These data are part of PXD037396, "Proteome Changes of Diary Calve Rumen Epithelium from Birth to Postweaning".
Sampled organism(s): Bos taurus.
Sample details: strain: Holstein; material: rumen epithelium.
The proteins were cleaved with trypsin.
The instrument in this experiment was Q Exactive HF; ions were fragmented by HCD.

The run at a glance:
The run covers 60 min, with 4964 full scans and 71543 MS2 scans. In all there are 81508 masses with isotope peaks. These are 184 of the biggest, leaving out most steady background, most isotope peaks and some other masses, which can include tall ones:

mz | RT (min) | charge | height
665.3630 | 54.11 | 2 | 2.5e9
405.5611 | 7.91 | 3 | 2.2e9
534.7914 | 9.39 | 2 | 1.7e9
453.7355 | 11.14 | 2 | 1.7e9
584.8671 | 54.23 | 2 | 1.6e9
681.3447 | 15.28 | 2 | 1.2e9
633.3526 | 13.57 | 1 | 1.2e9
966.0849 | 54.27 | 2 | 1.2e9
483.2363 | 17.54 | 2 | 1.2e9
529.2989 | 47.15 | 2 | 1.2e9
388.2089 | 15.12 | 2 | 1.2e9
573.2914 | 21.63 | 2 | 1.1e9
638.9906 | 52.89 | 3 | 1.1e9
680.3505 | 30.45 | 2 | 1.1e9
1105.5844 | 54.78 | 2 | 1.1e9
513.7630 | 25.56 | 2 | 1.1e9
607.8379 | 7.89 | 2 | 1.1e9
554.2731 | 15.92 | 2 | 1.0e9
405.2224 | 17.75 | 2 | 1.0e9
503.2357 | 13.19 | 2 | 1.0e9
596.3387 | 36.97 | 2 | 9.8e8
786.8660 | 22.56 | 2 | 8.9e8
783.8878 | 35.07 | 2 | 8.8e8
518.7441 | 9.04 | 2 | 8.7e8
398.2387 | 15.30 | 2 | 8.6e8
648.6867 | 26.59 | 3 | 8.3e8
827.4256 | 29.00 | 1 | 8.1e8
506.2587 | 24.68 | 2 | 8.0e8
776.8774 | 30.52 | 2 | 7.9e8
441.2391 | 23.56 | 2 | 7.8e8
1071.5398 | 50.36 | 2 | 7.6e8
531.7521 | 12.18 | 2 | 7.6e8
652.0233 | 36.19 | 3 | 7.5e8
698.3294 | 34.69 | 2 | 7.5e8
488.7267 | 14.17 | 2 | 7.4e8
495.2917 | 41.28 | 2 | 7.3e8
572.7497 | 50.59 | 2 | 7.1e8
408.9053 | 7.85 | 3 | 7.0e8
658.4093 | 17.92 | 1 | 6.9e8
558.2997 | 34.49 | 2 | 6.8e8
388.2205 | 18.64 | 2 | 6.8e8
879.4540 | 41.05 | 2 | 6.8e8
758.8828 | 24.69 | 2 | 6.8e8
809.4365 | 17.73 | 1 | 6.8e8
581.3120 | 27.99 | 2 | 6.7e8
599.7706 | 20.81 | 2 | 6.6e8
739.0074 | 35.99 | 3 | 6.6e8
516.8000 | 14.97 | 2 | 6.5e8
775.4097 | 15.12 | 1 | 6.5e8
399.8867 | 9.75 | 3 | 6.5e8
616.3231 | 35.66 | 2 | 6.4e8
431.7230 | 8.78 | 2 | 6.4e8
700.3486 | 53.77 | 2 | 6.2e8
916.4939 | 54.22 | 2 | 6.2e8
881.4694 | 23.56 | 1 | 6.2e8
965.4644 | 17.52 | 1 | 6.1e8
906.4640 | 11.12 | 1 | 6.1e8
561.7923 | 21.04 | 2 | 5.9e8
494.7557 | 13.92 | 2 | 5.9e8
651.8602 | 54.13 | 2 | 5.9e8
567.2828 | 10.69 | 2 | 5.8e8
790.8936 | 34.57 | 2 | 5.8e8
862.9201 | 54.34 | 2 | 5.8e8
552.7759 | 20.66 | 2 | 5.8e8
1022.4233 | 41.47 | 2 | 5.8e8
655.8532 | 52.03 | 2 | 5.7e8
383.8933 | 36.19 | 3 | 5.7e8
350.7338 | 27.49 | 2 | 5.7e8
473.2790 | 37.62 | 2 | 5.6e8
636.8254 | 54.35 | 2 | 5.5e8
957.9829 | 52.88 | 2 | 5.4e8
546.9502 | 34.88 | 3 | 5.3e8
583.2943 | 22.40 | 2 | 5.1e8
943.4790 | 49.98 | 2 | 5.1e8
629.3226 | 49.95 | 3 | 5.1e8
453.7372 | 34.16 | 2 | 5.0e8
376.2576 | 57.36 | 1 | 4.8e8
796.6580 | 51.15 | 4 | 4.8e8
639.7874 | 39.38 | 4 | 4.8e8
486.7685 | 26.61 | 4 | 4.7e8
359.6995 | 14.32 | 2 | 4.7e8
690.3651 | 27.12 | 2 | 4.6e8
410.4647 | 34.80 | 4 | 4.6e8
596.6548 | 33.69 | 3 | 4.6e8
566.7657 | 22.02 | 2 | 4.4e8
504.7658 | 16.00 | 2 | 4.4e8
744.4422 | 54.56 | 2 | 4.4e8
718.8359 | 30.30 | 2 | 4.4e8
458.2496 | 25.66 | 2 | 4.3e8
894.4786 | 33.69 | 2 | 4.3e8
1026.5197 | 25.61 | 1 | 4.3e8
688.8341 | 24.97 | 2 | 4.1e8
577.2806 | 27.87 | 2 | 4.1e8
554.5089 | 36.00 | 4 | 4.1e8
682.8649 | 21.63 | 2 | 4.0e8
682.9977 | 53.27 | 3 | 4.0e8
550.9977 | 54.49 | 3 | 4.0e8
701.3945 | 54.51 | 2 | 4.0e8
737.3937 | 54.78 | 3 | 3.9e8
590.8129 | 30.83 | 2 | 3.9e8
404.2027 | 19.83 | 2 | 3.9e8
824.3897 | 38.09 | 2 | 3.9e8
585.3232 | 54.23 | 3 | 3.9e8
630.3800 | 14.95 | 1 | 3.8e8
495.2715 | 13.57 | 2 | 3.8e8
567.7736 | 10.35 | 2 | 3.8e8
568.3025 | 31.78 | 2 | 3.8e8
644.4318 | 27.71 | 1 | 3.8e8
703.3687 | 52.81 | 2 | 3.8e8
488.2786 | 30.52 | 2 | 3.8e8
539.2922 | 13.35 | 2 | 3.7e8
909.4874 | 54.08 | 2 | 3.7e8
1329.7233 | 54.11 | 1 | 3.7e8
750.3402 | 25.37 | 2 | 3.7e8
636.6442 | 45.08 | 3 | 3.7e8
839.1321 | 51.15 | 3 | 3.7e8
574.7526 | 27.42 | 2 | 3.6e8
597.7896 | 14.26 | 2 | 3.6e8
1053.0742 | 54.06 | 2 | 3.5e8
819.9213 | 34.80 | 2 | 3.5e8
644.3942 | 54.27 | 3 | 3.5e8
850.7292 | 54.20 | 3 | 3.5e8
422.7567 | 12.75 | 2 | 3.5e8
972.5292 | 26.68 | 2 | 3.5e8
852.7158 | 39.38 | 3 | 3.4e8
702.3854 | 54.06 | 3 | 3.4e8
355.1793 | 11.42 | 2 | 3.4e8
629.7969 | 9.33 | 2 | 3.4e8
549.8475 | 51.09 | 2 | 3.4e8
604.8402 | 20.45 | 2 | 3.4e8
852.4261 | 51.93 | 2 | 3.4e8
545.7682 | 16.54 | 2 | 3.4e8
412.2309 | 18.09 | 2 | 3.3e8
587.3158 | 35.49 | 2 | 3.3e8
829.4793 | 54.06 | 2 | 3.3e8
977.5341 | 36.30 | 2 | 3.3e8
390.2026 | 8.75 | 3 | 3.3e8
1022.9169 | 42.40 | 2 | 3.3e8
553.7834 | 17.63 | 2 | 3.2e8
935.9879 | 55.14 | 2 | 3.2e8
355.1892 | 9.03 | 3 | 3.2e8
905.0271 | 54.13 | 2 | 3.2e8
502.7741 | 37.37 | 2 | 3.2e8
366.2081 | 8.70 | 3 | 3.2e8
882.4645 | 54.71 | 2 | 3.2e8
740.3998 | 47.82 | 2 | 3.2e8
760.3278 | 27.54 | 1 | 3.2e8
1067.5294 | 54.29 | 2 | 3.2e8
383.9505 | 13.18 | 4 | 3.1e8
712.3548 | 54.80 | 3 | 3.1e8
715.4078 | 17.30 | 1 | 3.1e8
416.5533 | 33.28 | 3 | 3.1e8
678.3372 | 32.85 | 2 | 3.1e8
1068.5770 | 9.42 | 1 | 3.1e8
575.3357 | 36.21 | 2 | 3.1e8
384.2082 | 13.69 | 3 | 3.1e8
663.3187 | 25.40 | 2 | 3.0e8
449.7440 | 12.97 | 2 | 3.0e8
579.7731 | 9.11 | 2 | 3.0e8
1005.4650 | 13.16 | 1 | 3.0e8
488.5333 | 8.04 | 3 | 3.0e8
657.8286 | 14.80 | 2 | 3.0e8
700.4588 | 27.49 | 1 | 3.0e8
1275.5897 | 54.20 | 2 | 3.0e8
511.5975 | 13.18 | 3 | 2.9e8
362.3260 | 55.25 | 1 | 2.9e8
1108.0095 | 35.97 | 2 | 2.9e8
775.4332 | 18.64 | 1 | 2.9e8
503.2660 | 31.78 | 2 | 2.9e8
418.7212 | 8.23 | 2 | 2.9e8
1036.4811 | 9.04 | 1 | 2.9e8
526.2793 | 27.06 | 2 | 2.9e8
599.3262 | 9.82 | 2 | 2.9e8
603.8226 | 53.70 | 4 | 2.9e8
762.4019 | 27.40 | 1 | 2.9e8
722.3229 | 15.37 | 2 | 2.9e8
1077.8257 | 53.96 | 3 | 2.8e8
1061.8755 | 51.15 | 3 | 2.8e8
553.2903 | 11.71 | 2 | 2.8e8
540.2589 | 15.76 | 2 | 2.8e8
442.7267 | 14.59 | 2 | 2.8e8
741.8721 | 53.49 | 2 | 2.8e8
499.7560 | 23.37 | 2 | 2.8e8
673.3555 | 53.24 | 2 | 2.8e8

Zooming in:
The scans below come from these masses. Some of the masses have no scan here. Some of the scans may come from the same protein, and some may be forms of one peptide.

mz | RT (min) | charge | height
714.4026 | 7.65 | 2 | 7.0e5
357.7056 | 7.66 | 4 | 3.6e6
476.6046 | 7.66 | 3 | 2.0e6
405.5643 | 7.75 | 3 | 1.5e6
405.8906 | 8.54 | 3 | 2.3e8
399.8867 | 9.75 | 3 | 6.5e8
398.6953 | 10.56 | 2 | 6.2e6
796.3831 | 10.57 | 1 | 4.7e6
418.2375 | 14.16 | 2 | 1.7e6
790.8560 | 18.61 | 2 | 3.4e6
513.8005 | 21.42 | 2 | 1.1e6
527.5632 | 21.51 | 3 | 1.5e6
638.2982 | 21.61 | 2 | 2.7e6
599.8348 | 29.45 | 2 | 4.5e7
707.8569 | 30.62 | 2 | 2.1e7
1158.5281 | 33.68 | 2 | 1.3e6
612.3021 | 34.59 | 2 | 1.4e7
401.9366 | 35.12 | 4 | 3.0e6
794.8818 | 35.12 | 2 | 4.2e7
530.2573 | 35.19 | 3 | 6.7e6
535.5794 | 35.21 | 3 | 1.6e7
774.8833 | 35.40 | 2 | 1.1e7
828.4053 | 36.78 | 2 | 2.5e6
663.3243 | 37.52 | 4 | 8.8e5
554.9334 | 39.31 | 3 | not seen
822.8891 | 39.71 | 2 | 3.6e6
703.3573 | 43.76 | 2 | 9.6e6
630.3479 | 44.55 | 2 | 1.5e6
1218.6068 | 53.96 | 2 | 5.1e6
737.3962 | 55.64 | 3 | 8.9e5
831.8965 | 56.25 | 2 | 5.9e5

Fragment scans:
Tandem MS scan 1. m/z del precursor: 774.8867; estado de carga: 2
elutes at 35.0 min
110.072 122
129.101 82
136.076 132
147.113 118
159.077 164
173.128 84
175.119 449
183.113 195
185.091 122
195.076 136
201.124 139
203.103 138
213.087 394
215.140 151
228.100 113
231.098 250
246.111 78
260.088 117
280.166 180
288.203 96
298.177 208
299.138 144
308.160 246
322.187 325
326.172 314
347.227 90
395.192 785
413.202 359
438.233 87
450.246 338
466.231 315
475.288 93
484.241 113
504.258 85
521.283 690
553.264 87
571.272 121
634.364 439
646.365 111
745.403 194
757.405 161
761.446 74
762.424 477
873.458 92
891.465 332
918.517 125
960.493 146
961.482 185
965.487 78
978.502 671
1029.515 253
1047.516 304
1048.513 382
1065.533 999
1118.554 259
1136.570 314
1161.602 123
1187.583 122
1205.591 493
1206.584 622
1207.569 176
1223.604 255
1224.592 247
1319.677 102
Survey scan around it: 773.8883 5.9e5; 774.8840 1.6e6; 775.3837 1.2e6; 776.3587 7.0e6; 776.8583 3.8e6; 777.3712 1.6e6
Interpretation: ET(-18.01)ISASSEQLAQFR, probability 45%; else E(-18.01)TISASSEQLAQFR, probability 20%; else ETIS(-18.01)ASSEQLAQFR, probability 20%
Fragment annotation for the leading candidate: int SA at 159.077 | int IS-CO at 173.128 | y1 at 175.119 | int IS-H2O at 183.113 | a2 at 185.091 | b2-H2O at 195.076 | int IS at 201.124 | b2 at 213.087 | a3 at 298.177 | b3-H2O at 308.160 | y2 at 322.187 | b3 at 326.172 | b4-H2O at 395.192 | b4 at 413.202 | y3 at 450.246 | b5-H2O at 466.231 | b5 at 484.241 | y4-NH3 at 504.258 | y4 at 521.283 | b6-H2O at 553.264 | b6 at 571.272 | y5 at 634.364 | y6-NH3 at 745.403 | y6 at 762.424 | y7-H2O at 873.458 | y7 at 891.465 | y8-H2O at 960.493 | y8-NH3 at 961.482 | y8 at 978.502 | y9-H2O at 1047.516 | y9-NH3 at 1048.513 | y9 at 1065.533 | y10-H2O at 1118.554 | y10 at 1136.570 | y11-H2O at 1205.591 | y11-NH3 at 1206.584 | y11 at 1223.604

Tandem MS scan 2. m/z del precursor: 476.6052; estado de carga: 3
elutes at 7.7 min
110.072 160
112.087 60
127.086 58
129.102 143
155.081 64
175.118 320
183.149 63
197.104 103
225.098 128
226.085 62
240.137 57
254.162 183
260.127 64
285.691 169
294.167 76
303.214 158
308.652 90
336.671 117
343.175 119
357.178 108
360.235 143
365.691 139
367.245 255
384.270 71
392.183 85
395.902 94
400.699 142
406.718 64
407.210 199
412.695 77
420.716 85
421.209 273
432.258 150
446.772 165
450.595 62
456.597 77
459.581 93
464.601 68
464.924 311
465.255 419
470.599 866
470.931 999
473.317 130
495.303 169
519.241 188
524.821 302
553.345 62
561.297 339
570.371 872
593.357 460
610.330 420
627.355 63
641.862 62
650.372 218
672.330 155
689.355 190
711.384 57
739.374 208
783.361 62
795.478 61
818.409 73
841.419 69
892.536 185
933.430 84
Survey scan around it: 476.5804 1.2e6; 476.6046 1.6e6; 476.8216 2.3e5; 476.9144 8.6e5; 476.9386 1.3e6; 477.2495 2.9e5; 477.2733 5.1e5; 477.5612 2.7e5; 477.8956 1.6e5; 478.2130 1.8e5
Interpretation: QNHRPPQPLKGR, probability 99%
Fragment annotation: H immonium at 110.072 | R-NH3 immonium at 112.087 | y1 at 175.118 | b2-H2O at 225.098 | b2-NH3 at 226.085 | int RP at 254.162 | b4-NH3^2 at 260.127 | y5^2 at 285.691 | int HR at 294.167 | b5-NH3^2 at 308.652 | b6-NH3^2 at 357.178 | y3 at 360.235 | b6^2 at 365.691 | y10^3 at 395.902 | b7-H2O^2 at 420.716 | b7-NH3^2 at 421.209 | y8^2 at 446.772 | prec-H2O^3 at 470.599 | prec-NH3^3 at 470.931 | y4 at 473.317 | b4-NH3 at 519.241 | y9^2 at 524.821 | y5-NH3 at 553.345 | y5 at 570.371 | y10^2 at 593.357 | b11^2 at 627.355 | y11-NH3^2 at 641.862 | y11^2 at 650.372 | y7 at 795.478 | y8 at 892.536

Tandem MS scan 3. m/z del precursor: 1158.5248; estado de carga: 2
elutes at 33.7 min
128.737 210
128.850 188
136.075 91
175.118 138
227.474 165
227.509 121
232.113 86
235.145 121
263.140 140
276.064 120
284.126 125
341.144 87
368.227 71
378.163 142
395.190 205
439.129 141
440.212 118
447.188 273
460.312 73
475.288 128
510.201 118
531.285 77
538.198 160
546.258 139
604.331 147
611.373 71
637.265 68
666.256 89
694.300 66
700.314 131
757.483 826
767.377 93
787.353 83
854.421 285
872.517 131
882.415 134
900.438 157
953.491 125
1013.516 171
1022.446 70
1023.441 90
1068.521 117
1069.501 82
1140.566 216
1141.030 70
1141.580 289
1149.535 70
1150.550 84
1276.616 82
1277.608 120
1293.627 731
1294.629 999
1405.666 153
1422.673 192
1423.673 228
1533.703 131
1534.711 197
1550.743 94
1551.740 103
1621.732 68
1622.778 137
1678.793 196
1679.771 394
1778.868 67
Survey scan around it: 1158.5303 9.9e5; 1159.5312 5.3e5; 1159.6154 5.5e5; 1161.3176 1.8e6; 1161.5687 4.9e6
Interpretation: VYDC(+57.02)VGAQEPQDVSYENTLK with an M+1 precursor, probability 35%; else VYDC(+57.02)VGAQEPQ(+0.98)DVSYENTLK, probability 30%; else VYDC(+57.02)VGAQ(+0.98)EPQDVSYENTLK, probability 15%
Fragment annotation for the leading candidate: Y immonium at 136.075 | a2 at 235.145 | b2 at 263.140 | int PQD at 341.144 | b3 at 378.163 | int YDC(+57.02) at 439.129 | int PQDV at 440.212 | y4 at 475.288 | a4 at 510.201 | b4 at 538.198 | y5 at 604.331 | b5 at 637.265 | y7 at 854.421 | y8 at 953.491 | y9 at 1068.521 | y11-NH3 at 1276.616 | y11 at 1293.627 | y11 isotope at 1294.629 | y12-NH3 at 1405.666 | y12 at 1422.673 | y12 isotope at 1423.673 | y13-NH3 at 1533.703 | y13-NH3 isotope at 1534.711 | y13 at 1550.743 | y13 isotope at 1551.740 | y15 at 1678.793

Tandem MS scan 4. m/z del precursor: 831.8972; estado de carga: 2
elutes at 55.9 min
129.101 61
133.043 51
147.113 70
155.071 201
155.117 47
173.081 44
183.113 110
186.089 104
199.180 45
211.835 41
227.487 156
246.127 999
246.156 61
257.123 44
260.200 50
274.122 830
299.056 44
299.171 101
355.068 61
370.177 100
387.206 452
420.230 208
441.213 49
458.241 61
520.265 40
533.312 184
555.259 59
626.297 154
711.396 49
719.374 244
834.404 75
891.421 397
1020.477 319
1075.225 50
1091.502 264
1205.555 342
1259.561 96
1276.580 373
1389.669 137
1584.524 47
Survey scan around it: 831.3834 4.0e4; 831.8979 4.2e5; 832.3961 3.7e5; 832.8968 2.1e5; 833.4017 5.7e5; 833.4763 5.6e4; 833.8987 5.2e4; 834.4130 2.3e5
Interpretation: C(+57.02)LLANAEGDGELC(+57.02)IK, probability 99%
Fragment annotation: y1-H2O at 129.101 | a1 at 133.043 | y1 at 147.113 | int AN at 186.089 | a2 at 246.127 | int ANA at 257.123 | y2 at 260.200 | b2 at 274.122 | int LAN at 299.171 | b3 at 387.206 | y3 at 420.230 | b4 at 458.241 | y4 at 533.312 | b5-NH3 at 555.259 | b6-NH3 at 626.297 | y6 at 719.374 | y7 at 834.404 | y8 at 891.421 | y9 at 1020.477 | y10 at 1091.502 | y11 at 1205.555 | y12-NH3 at 1259.561 | y12 at 1276.580 | y13 at 1389.669

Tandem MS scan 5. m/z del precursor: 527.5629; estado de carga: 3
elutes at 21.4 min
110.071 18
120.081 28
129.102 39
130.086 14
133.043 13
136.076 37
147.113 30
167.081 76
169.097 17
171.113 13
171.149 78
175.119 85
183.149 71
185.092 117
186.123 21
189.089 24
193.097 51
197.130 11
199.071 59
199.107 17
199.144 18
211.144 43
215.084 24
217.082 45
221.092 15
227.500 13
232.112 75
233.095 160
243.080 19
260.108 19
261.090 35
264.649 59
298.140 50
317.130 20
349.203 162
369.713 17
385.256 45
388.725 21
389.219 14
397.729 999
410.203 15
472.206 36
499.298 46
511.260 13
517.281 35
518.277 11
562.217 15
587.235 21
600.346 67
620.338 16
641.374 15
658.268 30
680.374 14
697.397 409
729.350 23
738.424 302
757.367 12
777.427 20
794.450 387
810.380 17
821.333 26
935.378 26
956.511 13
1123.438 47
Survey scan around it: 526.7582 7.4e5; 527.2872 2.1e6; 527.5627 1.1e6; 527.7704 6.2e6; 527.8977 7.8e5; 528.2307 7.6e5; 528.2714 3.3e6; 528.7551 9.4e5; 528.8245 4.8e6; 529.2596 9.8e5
Interpretation: VVC(+57.02)VGMNYADHC(+57.02)R, probability 90%
Fragment annotation: H immonium at 110.071 | C(cam) immonium at 133.043 | Y immonium at 136.076 | a2 at 171.149 | y1 at 175.119 | b2 at 199.144 | y3 at 472.206 | y9^2 at 562.217 | y4 at 587.235 | y5 at 658.268 | y6 at 821.333 | y7 at 935.378 | y9 at 1123.438
Apparently also in the isolation window: EMPPTNPIR (2+), giving b2 at 261.090 | y3 at 385.256 | y4 at 499.298 | y5 at 600.346 | y6 at 697.397 | y7 at 794.450

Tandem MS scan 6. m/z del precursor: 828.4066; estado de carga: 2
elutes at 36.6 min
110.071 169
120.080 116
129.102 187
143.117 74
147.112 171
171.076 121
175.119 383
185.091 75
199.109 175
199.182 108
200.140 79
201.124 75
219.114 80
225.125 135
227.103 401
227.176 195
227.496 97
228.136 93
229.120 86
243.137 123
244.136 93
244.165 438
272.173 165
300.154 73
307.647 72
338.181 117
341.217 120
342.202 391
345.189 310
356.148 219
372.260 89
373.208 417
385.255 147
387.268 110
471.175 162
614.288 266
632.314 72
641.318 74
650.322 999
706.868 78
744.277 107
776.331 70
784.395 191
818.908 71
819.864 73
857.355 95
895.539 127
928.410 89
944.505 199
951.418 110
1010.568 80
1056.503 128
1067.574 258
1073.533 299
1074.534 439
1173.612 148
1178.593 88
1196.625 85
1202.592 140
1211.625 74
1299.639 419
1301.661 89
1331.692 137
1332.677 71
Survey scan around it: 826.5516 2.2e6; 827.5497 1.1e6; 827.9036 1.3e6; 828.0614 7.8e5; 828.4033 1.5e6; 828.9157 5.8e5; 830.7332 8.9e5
Interpretation: LDAC(+57.02)EGDSGGPLVIPR, probability 90%
Fragment annotation: y1 at 175.119 | a2 at 201.124 | b2 at 229.120 | y2 at 272.173 | b3 at 300.154 | y3 at 385.255 | y9 at 895.539 | y10 at 1010.568 | y11 at 1067.574 | y12 at 1196.625

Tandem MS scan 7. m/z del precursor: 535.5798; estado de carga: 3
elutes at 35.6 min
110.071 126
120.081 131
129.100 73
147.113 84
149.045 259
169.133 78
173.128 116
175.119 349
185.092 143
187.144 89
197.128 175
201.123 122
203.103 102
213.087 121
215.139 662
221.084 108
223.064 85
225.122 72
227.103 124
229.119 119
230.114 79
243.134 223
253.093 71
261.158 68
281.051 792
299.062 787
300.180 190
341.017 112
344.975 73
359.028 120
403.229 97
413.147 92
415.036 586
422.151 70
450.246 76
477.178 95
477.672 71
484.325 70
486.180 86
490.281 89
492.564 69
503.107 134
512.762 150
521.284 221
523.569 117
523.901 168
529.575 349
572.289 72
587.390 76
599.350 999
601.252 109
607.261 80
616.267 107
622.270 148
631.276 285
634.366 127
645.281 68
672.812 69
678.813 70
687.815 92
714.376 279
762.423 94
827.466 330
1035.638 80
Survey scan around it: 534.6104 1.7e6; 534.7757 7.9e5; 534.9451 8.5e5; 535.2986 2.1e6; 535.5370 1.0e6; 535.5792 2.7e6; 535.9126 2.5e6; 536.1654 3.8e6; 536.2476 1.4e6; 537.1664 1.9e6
Interpretation: ETISASSEQLAQFR, carrying a calcium ion in place of two protons (+37.947 Da) at an undetermined site, probability 90%
Fragment annotation: F immonium at 120.081 | y1 at 175.119 | a2 at 203.103 | b2-H2O at 213.087 | y3 at 450.246 | y13^3 at 492.564 | y4 at 521.284 | prec-H2O^3 at 529.575 | y11-H2O^2 at 622.270 | y11^2 at 631.276 | y5 at 634.366 | y12-H2O^2 at 678.813 | y12^2 at 687.815 | y6 at 762.423

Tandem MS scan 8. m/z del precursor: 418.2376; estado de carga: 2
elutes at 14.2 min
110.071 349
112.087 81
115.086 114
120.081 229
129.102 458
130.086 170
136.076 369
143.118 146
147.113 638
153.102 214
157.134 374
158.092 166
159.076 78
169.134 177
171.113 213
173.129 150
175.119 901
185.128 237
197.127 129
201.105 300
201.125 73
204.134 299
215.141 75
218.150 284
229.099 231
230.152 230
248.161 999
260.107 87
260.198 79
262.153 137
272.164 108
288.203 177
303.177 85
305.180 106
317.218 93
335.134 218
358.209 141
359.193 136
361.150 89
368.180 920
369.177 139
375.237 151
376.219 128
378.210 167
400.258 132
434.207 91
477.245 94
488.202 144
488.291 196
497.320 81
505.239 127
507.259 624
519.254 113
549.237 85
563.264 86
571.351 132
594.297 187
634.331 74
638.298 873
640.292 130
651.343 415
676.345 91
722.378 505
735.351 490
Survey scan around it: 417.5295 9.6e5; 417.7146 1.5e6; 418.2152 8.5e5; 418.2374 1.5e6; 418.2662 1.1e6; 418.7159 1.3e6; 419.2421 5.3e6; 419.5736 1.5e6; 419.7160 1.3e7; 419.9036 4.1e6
Interpretation: IAYGNVAK, probability 98%
Fragment annotation: y1-H2O at 129.102 | y1-NH3 at 130.086 | Y immonium at 136.076 | y1 at 147.113 | a2 at 157.134 | b2 at 185.128 | y2-NH3 at 201.125 | y2 at 218.150 | y3 at 317.218 | int YGN at 335.134 | b5 at 519.254 | y6 at 651.343 | y7 at 722.378
Apparently also in the isolation window: VPMMQTK (2+), giving b2 at 197.127 | y2 at 248.161 | y3 at 376.219 | y4 at 507.259 | y5 at 638.298 | y6 at 735.351

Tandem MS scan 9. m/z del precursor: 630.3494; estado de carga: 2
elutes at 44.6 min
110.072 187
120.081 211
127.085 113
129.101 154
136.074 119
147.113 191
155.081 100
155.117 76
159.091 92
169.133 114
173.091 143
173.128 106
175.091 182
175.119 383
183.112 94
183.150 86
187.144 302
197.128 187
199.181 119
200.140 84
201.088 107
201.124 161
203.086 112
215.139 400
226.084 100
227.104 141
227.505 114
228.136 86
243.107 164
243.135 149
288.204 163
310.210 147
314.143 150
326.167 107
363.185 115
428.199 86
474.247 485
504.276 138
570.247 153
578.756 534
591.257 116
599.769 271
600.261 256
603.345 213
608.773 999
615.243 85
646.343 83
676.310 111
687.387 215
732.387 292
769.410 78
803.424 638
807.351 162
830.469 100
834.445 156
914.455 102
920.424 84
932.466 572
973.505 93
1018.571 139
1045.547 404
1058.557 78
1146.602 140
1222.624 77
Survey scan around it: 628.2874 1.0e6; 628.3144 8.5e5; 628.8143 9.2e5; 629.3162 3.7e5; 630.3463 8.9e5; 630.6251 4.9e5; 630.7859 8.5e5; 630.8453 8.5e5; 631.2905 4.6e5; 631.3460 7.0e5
Interpretation: LTLEAEVSELR, probability 99%
Fragment annotation: y1 at 175.119 | a2 at 187.144 | b2-H2O at 197.128 | b2 at 215.139 | y2 at 288.204 | b3-H2O at 310.210 | y4 at 504.276 | y5 at 603.345 | y6 at 732.387 | y7 at 803.424 | y8-H2O at 914.455 | y8 at 932.466 | y9 at 1045.547 | y10 at 1146.602

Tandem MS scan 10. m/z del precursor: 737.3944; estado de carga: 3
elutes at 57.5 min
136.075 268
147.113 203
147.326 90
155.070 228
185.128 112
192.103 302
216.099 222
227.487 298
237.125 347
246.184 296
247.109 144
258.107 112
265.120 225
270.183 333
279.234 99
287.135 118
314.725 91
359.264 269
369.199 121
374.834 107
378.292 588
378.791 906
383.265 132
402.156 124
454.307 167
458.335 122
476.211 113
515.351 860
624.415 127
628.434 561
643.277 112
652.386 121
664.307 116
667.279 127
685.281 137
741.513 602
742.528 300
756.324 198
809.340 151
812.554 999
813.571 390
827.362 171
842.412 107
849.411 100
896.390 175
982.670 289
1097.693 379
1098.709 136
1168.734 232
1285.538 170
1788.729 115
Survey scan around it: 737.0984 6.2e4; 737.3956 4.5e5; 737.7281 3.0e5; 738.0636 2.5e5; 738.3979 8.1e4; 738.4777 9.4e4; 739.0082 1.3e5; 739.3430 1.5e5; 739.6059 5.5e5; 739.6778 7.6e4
Interpretation: YTSFADAASQADGLALIGVLVK, probability 99%
Fragment annotation: Y immonium at 136.075 | y1 at 147.113 | int LA at 185.128 | int SQ at 216.099 | a2 at 237.125 | y2 at 246.184 | b2-H2O at 247.109 | int ADA at 258.107 | b2 at 265.120 | int IGV at 270.183 | int ASQ at 287.135 | y6^2 at 314.725 | y3 at 359.264 | int LIGV at 383.265 | y4 at 458.335 | y5 at 515.351 | y6 at 628.434 | b6-H2O at 667.279 | b6 at 685.281 | y7 at 741.513 | b7 at 756.324 | b8-H2O at 809.340 | y8 at 812.554 | b8 at 827.362 | b9-H2O at 896.390 | y10 at 982.670 | y11 at 1097.693 | y12 at 1168.734 | b13 at 1285.538

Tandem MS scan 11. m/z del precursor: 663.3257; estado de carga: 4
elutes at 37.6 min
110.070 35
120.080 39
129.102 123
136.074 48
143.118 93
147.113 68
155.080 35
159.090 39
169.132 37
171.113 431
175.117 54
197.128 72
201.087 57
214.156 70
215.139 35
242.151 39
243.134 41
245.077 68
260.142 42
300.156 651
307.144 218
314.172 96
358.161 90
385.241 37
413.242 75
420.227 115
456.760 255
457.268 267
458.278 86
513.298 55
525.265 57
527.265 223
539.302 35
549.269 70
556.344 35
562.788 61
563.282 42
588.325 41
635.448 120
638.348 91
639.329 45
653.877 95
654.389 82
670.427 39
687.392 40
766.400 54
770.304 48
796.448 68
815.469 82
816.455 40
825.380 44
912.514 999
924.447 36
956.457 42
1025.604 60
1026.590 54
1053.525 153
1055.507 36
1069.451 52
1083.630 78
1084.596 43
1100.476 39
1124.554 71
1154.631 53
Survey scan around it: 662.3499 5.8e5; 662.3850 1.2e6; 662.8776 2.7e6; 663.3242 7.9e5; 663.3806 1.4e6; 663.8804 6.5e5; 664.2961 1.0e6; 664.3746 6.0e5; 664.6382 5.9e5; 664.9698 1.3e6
Interpretation: MKPPAAC(+57.02)TGDALDVVAPC(+57.02)SAVNHLR, probability 90%
Fragment annotation: H immonium at 110.070 | y1 at 175.117 | b2 at 260.142 | y9^2 at 527.265 | y4 at 539.302 | y10^2 at 562.788 | y7 at 796.448 | y8 at 956.457 | y9 at 1053.525 | b11 at 1100.476 | y10 at 1124.554
Apparently also in the isolation window: VAELPGAVEALQK (2+), giving y1 at 147.113 | b2 at 171.113 | b3 at 300.156 | b7 at 638.348 | y9 at 912.514 | y11 at 1154.631

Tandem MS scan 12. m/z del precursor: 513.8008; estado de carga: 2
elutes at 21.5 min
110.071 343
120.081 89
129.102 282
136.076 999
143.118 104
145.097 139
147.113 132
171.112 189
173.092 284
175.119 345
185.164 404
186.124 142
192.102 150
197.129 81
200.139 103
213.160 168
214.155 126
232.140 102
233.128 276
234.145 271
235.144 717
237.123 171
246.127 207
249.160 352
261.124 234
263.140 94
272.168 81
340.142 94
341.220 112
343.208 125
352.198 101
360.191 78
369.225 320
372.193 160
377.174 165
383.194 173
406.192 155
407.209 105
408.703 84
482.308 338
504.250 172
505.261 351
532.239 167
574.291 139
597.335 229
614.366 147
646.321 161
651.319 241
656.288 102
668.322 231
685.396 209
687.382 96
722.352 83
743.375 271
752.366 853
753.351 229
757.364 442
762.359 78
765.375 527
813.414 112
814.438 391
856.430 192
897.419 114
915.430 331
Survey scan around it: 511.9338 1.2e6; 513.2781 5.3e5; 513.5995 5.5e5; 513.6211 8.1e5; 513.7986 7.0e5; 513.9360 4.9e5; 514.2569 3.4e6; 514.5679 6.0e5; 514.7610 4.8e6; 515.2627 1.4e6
Interpretation: LVEASALPAR, probability 90%
Fragment annotation: y1 at 175.119 | a2 at 185.164 | b2 at 213.160 | y3 at 343.208 | y6-NH3 at 597.335 | y6 at 614.366 | y7 at 685.396 | y8 at 814.438

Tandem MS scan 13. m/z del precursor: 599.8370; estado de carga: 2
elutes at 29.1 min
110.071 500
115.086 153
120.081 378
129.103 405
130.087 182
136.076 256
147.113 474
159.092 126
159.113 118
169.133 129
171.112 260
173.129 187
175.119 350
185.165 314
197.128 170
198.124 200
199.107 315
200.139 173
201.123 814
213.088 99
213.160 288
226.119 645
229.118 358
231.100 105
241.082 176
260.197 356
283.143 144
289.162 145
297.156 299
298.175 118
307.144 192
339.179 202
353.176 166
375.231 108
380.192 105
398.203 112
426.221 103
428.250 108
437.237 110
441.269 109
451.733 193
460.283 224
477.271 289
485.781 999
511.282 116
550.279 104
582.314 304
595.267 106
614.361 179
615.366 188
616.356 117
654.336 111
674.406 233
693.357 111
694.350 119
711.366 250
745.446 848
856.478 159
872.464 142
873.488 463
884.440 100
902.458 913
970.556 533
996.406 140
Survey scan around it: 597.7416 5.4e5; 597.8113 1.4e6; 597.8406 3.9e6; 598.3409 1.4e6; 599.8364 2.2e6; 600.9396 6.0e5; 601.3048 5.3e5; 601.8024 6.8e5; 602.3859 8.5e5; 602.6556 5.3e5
Interpretation: VEPQATIAEIK, probability 99%
Fragment annotation: y1-H2O at 129.103 | y1-NH3 at 130.087 | y1 at 147.113 | a2 at 201.123 | b2 at 229.118 | y2 at 260.197 | int PQA at 297.156 | a3 at 298.175 | int PQAT at 398.203 | y8-H2O^2 at 428.250 | y9-NH3^2 at 477.271 | y9^2 at 485.781 | y6 at 674.406 | y7 at 745.446 | y8-NH3 at 856.478 | y9 at 970.556

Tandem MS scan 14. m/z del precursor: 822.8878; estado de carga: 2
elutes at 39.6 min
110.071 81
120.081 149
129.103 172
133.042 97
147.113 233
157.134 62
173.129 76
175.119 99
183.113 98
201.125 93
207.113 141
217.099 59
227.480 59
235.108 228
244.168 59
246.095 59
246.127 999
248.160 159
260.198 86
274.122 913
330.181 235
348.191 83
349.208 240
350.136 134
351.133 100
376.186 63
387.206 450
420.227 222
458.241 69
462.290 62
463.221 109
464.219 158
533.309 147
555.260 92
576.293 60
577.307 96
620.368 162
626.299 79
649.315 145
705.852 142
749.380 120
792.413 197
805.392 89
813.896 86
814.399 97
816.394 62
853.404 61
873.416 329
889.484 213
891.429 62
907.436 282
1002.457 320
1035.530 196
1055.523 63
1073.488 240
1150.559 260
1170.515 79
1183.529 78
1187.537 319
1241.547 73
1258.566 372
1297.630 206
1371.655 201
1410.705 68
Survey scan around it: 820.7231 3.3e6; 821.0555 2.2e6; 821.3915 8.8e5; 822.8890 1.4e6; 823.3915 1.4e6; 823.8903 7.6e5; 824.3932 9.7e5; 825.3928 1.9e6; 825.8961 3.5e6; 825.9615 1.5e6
Compared with scan 4, this peptide measures about 18.02 Da lighter. The peaks in common include scan 4's b2, b3, b4, y1, y2, y3 and y4. Moved by the same mass: that scan's y7 to 816.394, y8 to 873.416, y9 to 1002.457, y10 to 1073.488, y11 to 1187.537.
Interpretation: C(+57.02)LLANAEGD(-18.01)GELC(+57.02)IK, probability 60%; else C(+57.02)LLANAEGDGE(-18.01)LC(+57.02)IK, probability 25%
Fragment annotation for the leading candidate: y1-H2O at 129.103 | a1 at 133.042 | y1 at 147.113 | a2 at 246.127 | y2 at 260.198 | b2 at 274.122 | b3 at 387.206 | y3 at 420.227 | b4 at 458.241 | y4 at 533.309 | b5-NH3 at 555.260 | b6-NH3 at 626.299 | prec-H2O^2 at 813.896 | prec-H2O^2 isotope at 814.399 | y7 at 816.394 | y8 at 873.416 | y9 at 1002.457 | y10 at 1073.488 | y11-NH3 at 1170.515 | y11 at 1187.537 | y12-NH3 at 1241.547 | y12 at 1258.566 | y13 at 1371.655

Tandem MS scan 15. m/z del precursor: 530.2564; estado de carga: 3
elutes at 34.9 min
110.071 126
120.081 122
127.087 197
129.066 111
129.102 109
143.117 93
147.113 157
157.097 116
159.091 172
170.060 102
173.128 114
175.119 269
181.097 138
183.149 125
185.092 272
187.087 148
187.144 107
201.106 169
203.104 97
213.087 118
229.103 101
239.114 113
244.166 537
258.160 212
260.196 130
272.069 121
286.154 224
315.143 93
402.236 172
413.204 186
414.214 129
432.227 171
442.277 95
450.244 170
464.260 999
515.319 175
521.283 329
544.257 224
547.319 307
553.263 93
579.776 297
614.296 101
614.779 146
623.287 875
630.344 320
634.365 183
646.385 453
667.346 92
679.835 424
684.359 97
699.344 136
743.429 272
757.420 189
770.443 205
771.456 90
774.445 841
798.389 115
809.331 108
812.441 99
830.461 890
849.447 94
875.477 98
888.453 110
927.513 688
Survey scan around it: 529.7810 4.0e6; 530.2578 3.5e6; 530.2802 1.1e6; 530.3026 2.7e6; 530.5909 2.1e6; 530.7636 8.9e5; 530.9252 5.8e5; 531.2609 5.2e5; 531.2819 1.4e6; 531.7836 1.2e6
Compared with scan 7, the neutral mass is about 15.97 Da lighter. The peaks in common include scan 7's y1, y3, y4 and y5. Moved by the same mass, divided by the ion's charge: scan 7's y11^2 to 623.287, y12^2 to 679.835.
Interpretation: ETISASSEQLAQFR with a sodium ion in place of a proton (+21.982 Da); the site is not settled, probability 90%
Fragment annotation: F immonium at 120.081 | y1 at 175.119 | a2 at 203.104 | b2-H2O at 213.087 | b4-H2O at 413.204 | y3 at 450.244 | y4 at 521.283 | y9^2 at 544.257 | y10^2 at 579.776 | y11-H2O^2 at 614.296 | y11-NH3^2 at 614.779 | y11^2 at 623.287 | y5 at 634.365 | y12^2 at 679.835 | b8-H2O at 809.331

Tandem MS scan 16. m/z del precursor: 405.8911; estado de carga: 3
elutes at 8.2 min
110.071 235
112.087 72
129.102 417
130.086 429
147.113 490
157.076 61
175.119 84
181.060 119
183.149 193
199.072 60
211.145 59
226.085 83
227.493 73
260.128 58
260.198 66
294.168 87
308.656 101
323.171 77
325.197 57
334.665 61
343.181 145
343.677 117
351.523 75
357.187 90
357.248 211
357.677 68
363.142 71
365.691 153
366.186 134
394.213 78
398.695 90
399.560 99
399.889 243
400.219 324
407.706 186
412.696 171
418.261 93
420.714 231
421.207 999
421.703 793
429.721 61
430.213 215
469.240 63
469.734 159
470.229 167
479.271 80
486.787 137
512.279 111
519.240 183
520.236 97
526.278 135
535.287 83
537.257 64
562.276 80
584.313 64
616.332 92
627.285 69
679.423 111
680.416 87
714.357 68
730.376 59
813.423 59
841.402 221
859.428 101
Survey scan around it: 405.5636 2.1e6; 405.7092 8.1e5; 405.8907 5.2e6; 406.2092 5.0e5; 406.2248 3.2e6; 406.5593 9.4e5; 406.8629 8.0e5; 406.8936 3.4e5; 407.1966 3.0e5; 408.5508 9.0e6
Interpretation: Q(+0.98)NHRPPQPLK, probability 60%; else QN(+0.98)HRPPQPLK, probability 40%
Fragment annotation for the leading candidate: H immonium at 110.071 | R-NH3 immonium at 112.087 | y1-H2O at 129.102 | y1-NH3 at 130.086 | y1 at 147.113 | int PL-CO at 183.149 | int PL at 211.145 | b2-H2O at 226.085 | b4-H2O^2 at 260.128 | y2 at 260.198 | int HR at 294.168 | b5-H2O^2 at 308.656 | int PPQ at 323.171 | y3 at 357.248 | b3-H2O at 363.142 | b6^2 at 366.186 | prec-H2O^3 at 399.889 | prec-NH3^3 at 400.219 | y7^2 at 418.261 | b7-H2O^2 at 421.207 | b7-NH3^2 at 421.703 | b7^2 at 430.213 | b8-H2O^2 at 469.734 | b8-NH3^2 at 470.229 | y8^2 at 486.787 | b4-H2O at 519.240 | b4-NH3 at 520.236 | b9-H2O^2 at 526.278 | b9^2 at 535.287 | b4 at 537.257 | y6 at 679.423 | b7-H2O at 841.402 | b7 at 859.428

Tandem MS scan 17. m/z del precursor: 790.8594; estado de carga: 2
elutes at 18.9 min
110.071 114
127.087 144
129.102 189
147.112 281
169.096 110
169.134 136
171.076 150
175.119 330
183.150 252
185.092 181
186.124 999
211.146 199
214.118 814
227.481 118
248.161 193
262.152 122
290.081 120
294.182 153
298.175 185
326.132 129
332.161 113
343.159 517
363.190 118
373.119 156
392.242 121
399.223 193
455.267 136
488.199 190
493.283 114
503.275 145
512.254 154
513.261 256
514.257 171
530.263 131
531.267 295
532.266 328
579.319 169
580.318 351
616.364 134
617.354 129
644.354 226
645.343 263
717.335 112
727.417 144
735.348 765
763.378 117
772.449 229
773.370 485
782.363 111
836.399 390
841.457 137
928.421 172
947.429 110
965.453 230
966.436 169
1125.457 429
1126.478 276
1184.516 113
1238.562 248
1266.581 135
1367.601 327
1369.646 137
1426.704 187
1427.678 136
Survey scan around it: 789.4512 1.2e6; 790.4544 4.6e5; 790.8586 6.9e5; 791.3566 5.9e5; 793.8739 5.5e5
Interpretation: NVELC(+57.02)ETPSTSDTK, probability 99%
Fragment annotation: y1-H2O at 129.102 | y1 at 147.112 | a2 at 186.124 | b2 at 214.118 | y2 at 248.161 | b3-NH3 at 326.132 | b3 at 343.159 | y3 at 363.190 | int PSTSD at 488.199 | y7-H2O at 717.335 | y7 at 735.348 | y8 at 836.399 | y9-H2O at 947.429 | y9 at 965.453 | y10 at 1125.457 | y11 at 1238.562 | y12 at 1367.601

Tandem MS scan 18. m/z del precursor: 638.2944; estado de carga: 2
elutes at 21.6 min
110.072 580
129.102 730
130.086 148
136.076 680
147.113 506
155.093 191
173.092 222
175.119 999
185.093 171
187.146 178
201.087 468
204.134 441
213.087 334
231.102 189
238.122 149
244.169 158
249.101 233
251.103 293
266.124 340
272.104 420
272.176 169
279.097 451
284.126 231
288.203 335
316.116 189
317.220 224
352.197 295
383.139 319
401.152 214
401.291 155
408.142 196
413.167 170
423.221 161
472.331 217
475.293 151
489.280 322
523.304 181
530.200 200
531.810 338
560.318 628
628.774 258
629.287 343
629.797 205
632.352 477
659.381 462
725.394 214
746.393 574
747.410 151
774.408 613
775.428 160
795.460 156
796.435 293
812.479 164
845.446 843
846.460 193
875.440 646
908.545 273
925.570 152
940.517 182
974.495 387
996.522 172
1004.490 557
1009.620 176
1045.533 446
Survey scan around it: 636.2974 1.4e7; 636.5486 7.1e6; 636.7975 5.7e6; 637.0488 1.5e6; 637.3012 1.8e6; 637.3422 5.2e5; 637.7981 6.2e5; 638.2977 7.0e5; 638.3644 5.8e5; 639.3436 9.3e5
Interpretation: C(+39.99)KEENC(+57.02)AILR, probability 75%
Fragment annotation: y1 at 175.119 | b2 at 272.104 | y2 at 288.203 | b3-H2O at 383.139 | b3 at 401.152 | y3 at 401.291 | y4 at 472.331 | b4 at 530.200 | prec-H2O^2 at 629.287 | y5 at 632.352 | y6 at 746.393 | y7 at 875.440 | y8 at 1004.490

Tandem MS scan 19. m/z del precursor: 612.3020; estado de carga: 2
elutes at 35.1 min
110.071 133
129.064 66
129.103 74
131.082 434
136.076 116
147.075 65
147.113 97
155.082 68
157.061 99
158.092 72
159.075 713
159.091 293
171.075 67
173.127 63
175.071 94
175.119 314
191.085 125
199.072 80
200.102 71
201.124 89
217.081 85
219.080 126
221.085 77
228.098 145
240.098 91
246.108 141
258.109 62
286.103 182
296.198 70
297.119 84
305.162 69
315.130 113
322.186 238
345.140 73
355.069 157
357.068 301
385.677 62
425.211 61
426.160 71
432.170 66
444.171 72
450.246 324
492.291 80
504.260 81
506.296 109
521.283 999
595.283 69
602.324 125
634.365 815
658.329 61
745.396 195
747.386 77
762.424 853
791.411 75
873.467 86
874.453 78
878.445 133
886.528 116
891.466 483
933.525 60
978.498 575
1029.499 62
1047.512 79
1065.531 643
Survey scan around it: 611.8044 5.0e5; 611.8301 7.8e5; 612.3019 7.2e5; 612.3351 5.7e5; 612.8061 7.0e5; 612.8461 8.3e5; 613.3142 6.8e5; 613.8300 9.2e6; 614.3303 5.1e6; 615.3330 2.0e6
Against scan 15, this peptide measures about 365.16 Da lighter. Recurring here: scan 15's y1, y3, y4 and y5.
Interpretation: SASSEQLAQFR, probability 99%
Fragment annotation: a2 at 131.082 | int SS-CO at 147.075 | int SS-H2O at 157.061 | y1-NH3 at 158.092 | b2 at 159.075 | int SS at 175.071 | y1 at 175.119 | int SE-H2O at 199.072 | int AQ at 200.102 | int SE at 217.081 | b3-H2O at 228.098 | int EQ-H2O at 240.098 | b3 at 246.108 | int EQ at 258.109 | y2-NH3 at 305.162 | b4-H2O at 315.130 | y2 at 322.186 | int SEQ at 345.140 | int SSEQ at 432.170 | b5-H2O at 444.171 | y3 at 450.246 | y4-NH3 at 504.260 | y4 at 521.283 | y5 at 634.365 | y6-NH3 at 745.396 | y6 at 762.424 | y7 at 891.466 | y8 at 978.498 | y9-H2O at 1047.512 | y9 at 1065.531

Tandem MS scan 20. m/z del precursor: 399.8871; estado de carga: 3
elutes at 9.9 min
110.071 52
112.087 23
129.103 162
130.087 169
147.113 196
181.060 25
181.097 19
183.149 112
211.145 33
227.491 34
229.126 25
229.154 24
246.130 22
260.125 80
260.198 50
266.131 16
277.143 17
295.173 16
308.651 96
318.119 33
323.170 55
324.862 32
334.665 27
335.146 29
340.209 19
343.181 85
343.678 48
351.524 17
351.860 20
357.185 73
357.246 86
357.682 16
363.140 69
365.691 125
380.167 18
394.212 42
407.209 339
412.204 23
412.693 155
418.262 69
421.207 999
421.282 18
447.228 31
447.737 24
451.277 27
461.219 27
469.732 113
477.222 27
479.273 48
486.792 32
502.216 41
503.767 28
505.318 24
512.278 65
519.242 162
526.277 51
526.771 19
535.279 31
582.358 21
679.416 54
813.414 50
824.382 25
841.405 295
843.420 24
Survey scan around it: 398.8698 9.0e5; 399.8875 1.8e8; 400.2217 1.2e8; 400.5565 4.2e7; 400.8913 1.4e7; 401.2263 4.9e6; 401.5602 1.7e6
Interpretation: (-17.03)-QNHRPPQPLK, probability 99%
Fragment annotation: H immonium at 110.071 | R-NH3 immonium at 112.087 | y1-H2O at 129.103 | y1-NH3 at 130.087 | y1 at 147.113 | int PL-CO at 183.149 | int PL at 211.145 | b4^2 at 260.125 | y2 at 260.198 | b5^2 at 308.651 | int PPQ at 323.170 | y8^3 at 324.862 | a3 at 335.146 | y6^2 at 340.209 | y3 at 357.246 | b3 at 363.140 | prec-NH3^3 at 394.212 | b7-H2O^2 at 412.204 | b7-NH3^2 at 412.693 | y7^2 at 418.262 | b7^2 at 421.207 | b8-NH3^2 at 461.219 | b8^2 at 469.732 | int RPPQ at 479.273 | y8^2 at 486.792 | b4-NH3 at 502.216 | b4 at 519.242 | b9^2 at 526.277 | y5 at 582.358 | y6 at 679.416 | a7 at 813.414 | b7-NH3 at 824.382 | b7 at 841.405

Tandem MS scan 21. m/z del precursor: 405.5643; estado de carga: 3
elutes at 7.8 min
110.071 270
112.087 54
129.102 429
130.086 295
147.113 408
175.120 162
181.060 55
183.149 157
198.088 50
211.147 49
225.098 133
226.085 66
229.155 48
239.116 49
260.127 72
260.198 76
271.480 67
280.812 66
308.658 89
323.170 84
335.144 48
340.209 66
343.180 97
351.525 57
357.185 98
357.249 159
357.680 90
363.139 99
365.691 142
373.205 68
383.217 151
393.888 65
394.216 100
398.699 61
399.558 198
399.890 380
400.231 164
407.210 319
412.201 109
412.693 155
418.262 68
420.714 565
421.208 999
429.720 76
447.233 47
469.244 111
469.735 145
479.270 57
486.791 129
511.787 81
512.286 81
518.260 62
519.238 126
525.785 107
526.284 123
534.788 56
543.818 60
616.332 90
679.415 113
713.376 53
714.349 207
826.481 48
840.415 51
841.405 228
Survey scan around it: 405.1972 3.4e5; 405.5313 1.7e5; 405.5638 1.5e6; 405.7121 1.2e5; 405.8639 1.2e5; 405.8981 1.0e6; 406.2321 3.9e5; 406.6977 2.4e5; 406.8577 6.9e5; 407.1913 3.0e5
Relative to scan 20, this peptide measures about 17.03 Da heavier. Recurring here: scan 20's y1, y2, y3, y6, y6^2, y7^2 and y8^2. Moved by the same mass, divided by the ion's charge: scan 20's b7^2 to 429.720, b9^2 to 534.788.
Interpretation: QNHRPPQPLK, probability 99%
Fragment annotation: H immonium at 110.071 | R-NH3 immonium at 112.087 | y1-H2O at 129.102 | y1-NH3 at 130.086 | y1 at 147.113 | b2-H2O at 225.098 | b2-NH3 at 226.085 | b4-NH3^2 at 260.127 | y2 at 260.198 | int PPQ at 323.170 | y6^2 at 340.209 | y3 at 357.249 | b3-NH3 at 363.139 | b6^2 at 365.691 | prec-H2O^3 at 399.558 | prec-NH3^3 at 399.890 | y7^2 at 418.262 | b7-H2O^2 at 420.714 | b7-NH3^2 at 421.208 | b7^2 at 429.720 | b8-H2O^2 at 469.244 | b8-NH3^2 at 469.735 | int RPPQ at 479.270 | y8^2 at 486.791 | b4-H2O at 518.260 | b4-NH3 at 519.238 | b9-H2O^2 at 525.785 | b9-H2O^2 isotope at 526.284 | b9^2 at 534.788 | y9^2 at 543.818 | y6 at 679.415 | b7-H2O at 840.415 | b7-NH3 at 841.405

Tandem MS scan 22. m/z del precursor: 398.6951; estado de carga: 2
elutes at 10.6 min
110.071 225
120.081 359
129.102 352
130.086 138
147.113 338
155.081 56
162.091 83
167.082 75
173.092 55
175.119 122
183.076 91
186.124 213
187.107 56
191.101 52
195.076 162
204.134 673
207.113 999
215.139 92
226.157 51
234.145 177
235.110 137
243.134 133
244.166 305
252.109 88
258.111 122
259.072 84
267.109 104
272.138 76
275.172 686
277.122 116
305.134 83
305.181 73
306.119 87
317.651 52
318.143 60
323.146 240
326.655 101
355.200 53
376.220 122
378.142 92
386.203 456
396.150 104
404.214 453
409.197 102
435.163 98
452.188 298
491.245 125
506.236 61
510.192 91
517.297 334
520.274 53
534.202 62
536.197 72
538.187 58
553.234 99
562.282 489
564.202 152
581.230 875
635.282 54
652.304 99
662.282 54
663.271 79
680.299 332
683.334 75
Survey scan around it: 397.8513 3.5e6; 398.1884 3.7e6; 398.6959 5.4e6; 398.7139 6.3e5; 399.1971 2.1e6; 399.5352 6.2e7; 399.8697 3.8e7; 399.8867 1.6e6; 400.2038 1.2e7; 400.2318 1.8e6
Interpretation: SFADAASK, probability 99%
Fragment annotation: F immonium at 120.081 | y1-H2O at 129.102 | y1-NH3 at 130.086 | y1 at 147.113 | a2 at 207.113 | y2 at 234.145 | b2 at 235.110 | int ADA at 258.111 | y3 at 305.181 | y4 at 376.220 | y5 at 491.245 | y6 at 562.282

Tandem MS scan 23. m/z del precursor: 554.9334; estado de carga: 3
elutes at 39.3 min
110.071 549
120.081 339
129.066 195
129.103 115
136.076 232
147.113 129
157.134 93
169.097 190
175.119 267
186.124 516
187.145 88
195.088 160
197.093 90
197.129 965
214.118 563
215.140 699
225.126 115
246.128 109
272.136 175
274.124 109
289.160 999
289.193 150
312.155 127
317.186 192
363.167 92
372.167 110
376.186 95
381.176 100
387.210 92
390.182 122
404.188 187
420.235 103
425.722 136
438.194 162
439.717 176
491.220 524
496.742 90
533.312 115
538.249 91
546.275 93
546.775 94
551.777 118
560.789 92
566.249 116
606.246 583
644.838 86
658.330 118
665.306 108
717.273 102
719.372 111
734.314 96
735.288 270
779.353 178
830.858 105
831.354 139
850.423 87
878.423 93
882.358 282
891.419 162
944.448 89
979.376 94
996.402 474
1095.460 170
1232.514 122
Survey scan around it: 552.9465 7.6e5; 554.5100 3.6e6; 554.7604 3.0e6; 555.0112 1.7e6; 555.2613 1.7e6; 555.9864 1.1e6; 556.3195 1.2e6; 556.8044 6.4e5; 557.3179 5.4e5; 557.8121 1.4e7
The same neutral mass as scan 4, in a different charge state, but 17 min earlier. Shared peaks include that scan's b2, b3, y1, y3, y4, y6 and y8.
Interpretation: C(+57.02)LLANAEGDGELC(+57.02)IK, probability 90%
Fragment annotation: y1-H2O at 129.103 | y1 at 147.113 | a2 at 246.128 | b2 at 274.124 | b3 at 387.210 | y3 at 420.235 | y4 at 533.312 | y6 at 719.372 | y8 at 891.419

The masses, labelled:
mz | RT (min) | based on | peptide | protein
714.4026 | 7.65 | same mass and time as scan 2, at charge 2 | QNHRPPQPLKGR | a variant or close relative of CA1
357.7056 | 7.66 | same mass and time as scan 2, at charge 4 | QNHRPPQPLKGR | a variant or close relative of CA1
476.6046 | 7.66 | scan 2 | QNHRPPQPLKGR | a variant or close relative of CA1
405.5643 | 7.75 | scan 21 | QNHRPPQPLK | a variant or close relative of CA1
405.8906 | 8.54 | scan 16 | Q(+0.98)NHRPPQPLK (site uncertain) | a variant or close relative of CA1
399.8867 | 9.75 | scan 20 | (-17.03)-QNHRPPQPLK | a variant or close relative of CA1
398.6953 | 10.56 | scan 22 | SFADAASK | a variant or close relative of CA1
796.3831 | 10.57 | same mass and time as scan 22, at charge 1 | SFADAASK | a variant or close relative of CA1
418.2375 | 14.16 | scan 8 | IAYGNVAK | Transmembrane protease serine (E1BJM8)
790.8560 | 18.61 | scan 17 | NVELC(+57.02)ETPSTSDTK | UBXN4
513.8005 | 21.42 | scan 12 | LVEASALPAR | RIOX1
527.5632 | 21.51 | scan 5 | VVC(+57.02)VGMNYADHC(+57.02)R | FAHD2B (or a close relative)
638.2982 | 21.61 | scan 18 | C(+39.99)KEENC(+57.02)AILR (uncertain) | THOP1, if the peptide is right
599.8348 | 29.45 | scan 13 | VEPQATIAEIK | TECR
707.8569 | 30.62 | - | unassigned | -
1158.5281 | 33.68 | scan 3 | VYDC(+57.02)VGAQEPQDVSYENTLK with an M+1 precursor (modification uncertain) | THOP1
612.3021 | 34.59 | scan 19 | SASSEQLAQFR | a variant or close relative of CA1
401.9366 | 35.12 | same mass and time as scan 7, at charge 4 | ETISASSEQLAQFR and a calcium ion in place of two protons (+37.947 Da), position not fixed by the fragments | a variant or close relative of CA1
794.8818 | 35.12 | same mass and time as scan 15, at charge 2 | ETISASSEQLAQFR with a sodium ion in place of a proton (+21.982 Da) (unlocalised) | a variant or close relative of CA1
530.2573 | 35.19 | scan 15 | ETISASSEQLAQFR plus a sodium ion in place of a proton (+21.982 Da), site not determined | a variant or close relative of CA1
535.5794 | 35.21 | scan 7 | ETISASSEQLAQFR with a calcium ion in place of two protons (+37.947 Da); the site is not settled | a variant or close relative of CA1
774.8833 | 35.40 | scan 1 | ET(-18.01)ISASSEQLAQFR (site uncertain) | a variant or close relative of CA1
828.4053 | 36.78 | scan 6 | LDAC(+57.02)EGDSGGPLVIPR | Transmembrane protease serine (E1BJM8)
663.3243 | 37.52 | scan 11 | MKPPAAC(+57.02)TGDALDVVAPC(+57.02)SAVNHLR | THOP1
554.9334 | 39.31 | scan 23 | C(+57.02)LLANAEGDGELC(+57.02)IK | a variant or close relative of CA1
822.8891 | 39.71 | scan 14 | C(+57.02)LLANAEGD(-18.01)GELC(+57.02)IK (site uncertain) | a variant or close relative of CA1
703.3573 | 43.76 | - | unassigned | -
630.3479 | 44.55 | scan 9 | LTLEAEVSELR | MYH14
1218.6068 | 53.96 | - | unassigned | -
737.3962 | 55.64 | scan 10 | YTSFADAASQADGLALIGVLVK | a variant or close relative of CA1
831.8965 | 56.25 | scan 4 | C(+57.02)LLANAEGDGELC(+57.02)IK | a variant or close relative of CA1

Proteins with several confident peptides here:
- Scans 1, 2, 4, 7, 10, 14, 15, 16, 19, 20, 21, 22 and 23: 7 peptides of Carbonic anhydrase 1 (CA1, Q1LZA1) or of its close relatives.
- Scans 3 and 11: 2 peptides of Thimet oligopeptidase (THOP1, Q1JPJ8). These scans cover residues 1-25 and 47-66 of its 687 residues. Scan 18 may belong here too.
- Scans 6 and 8: 2 peptides of Transmembrane protease serine (LOC518437, E1BJM8). These scans cover residues 187-194 and 361-376 of its 418 residues.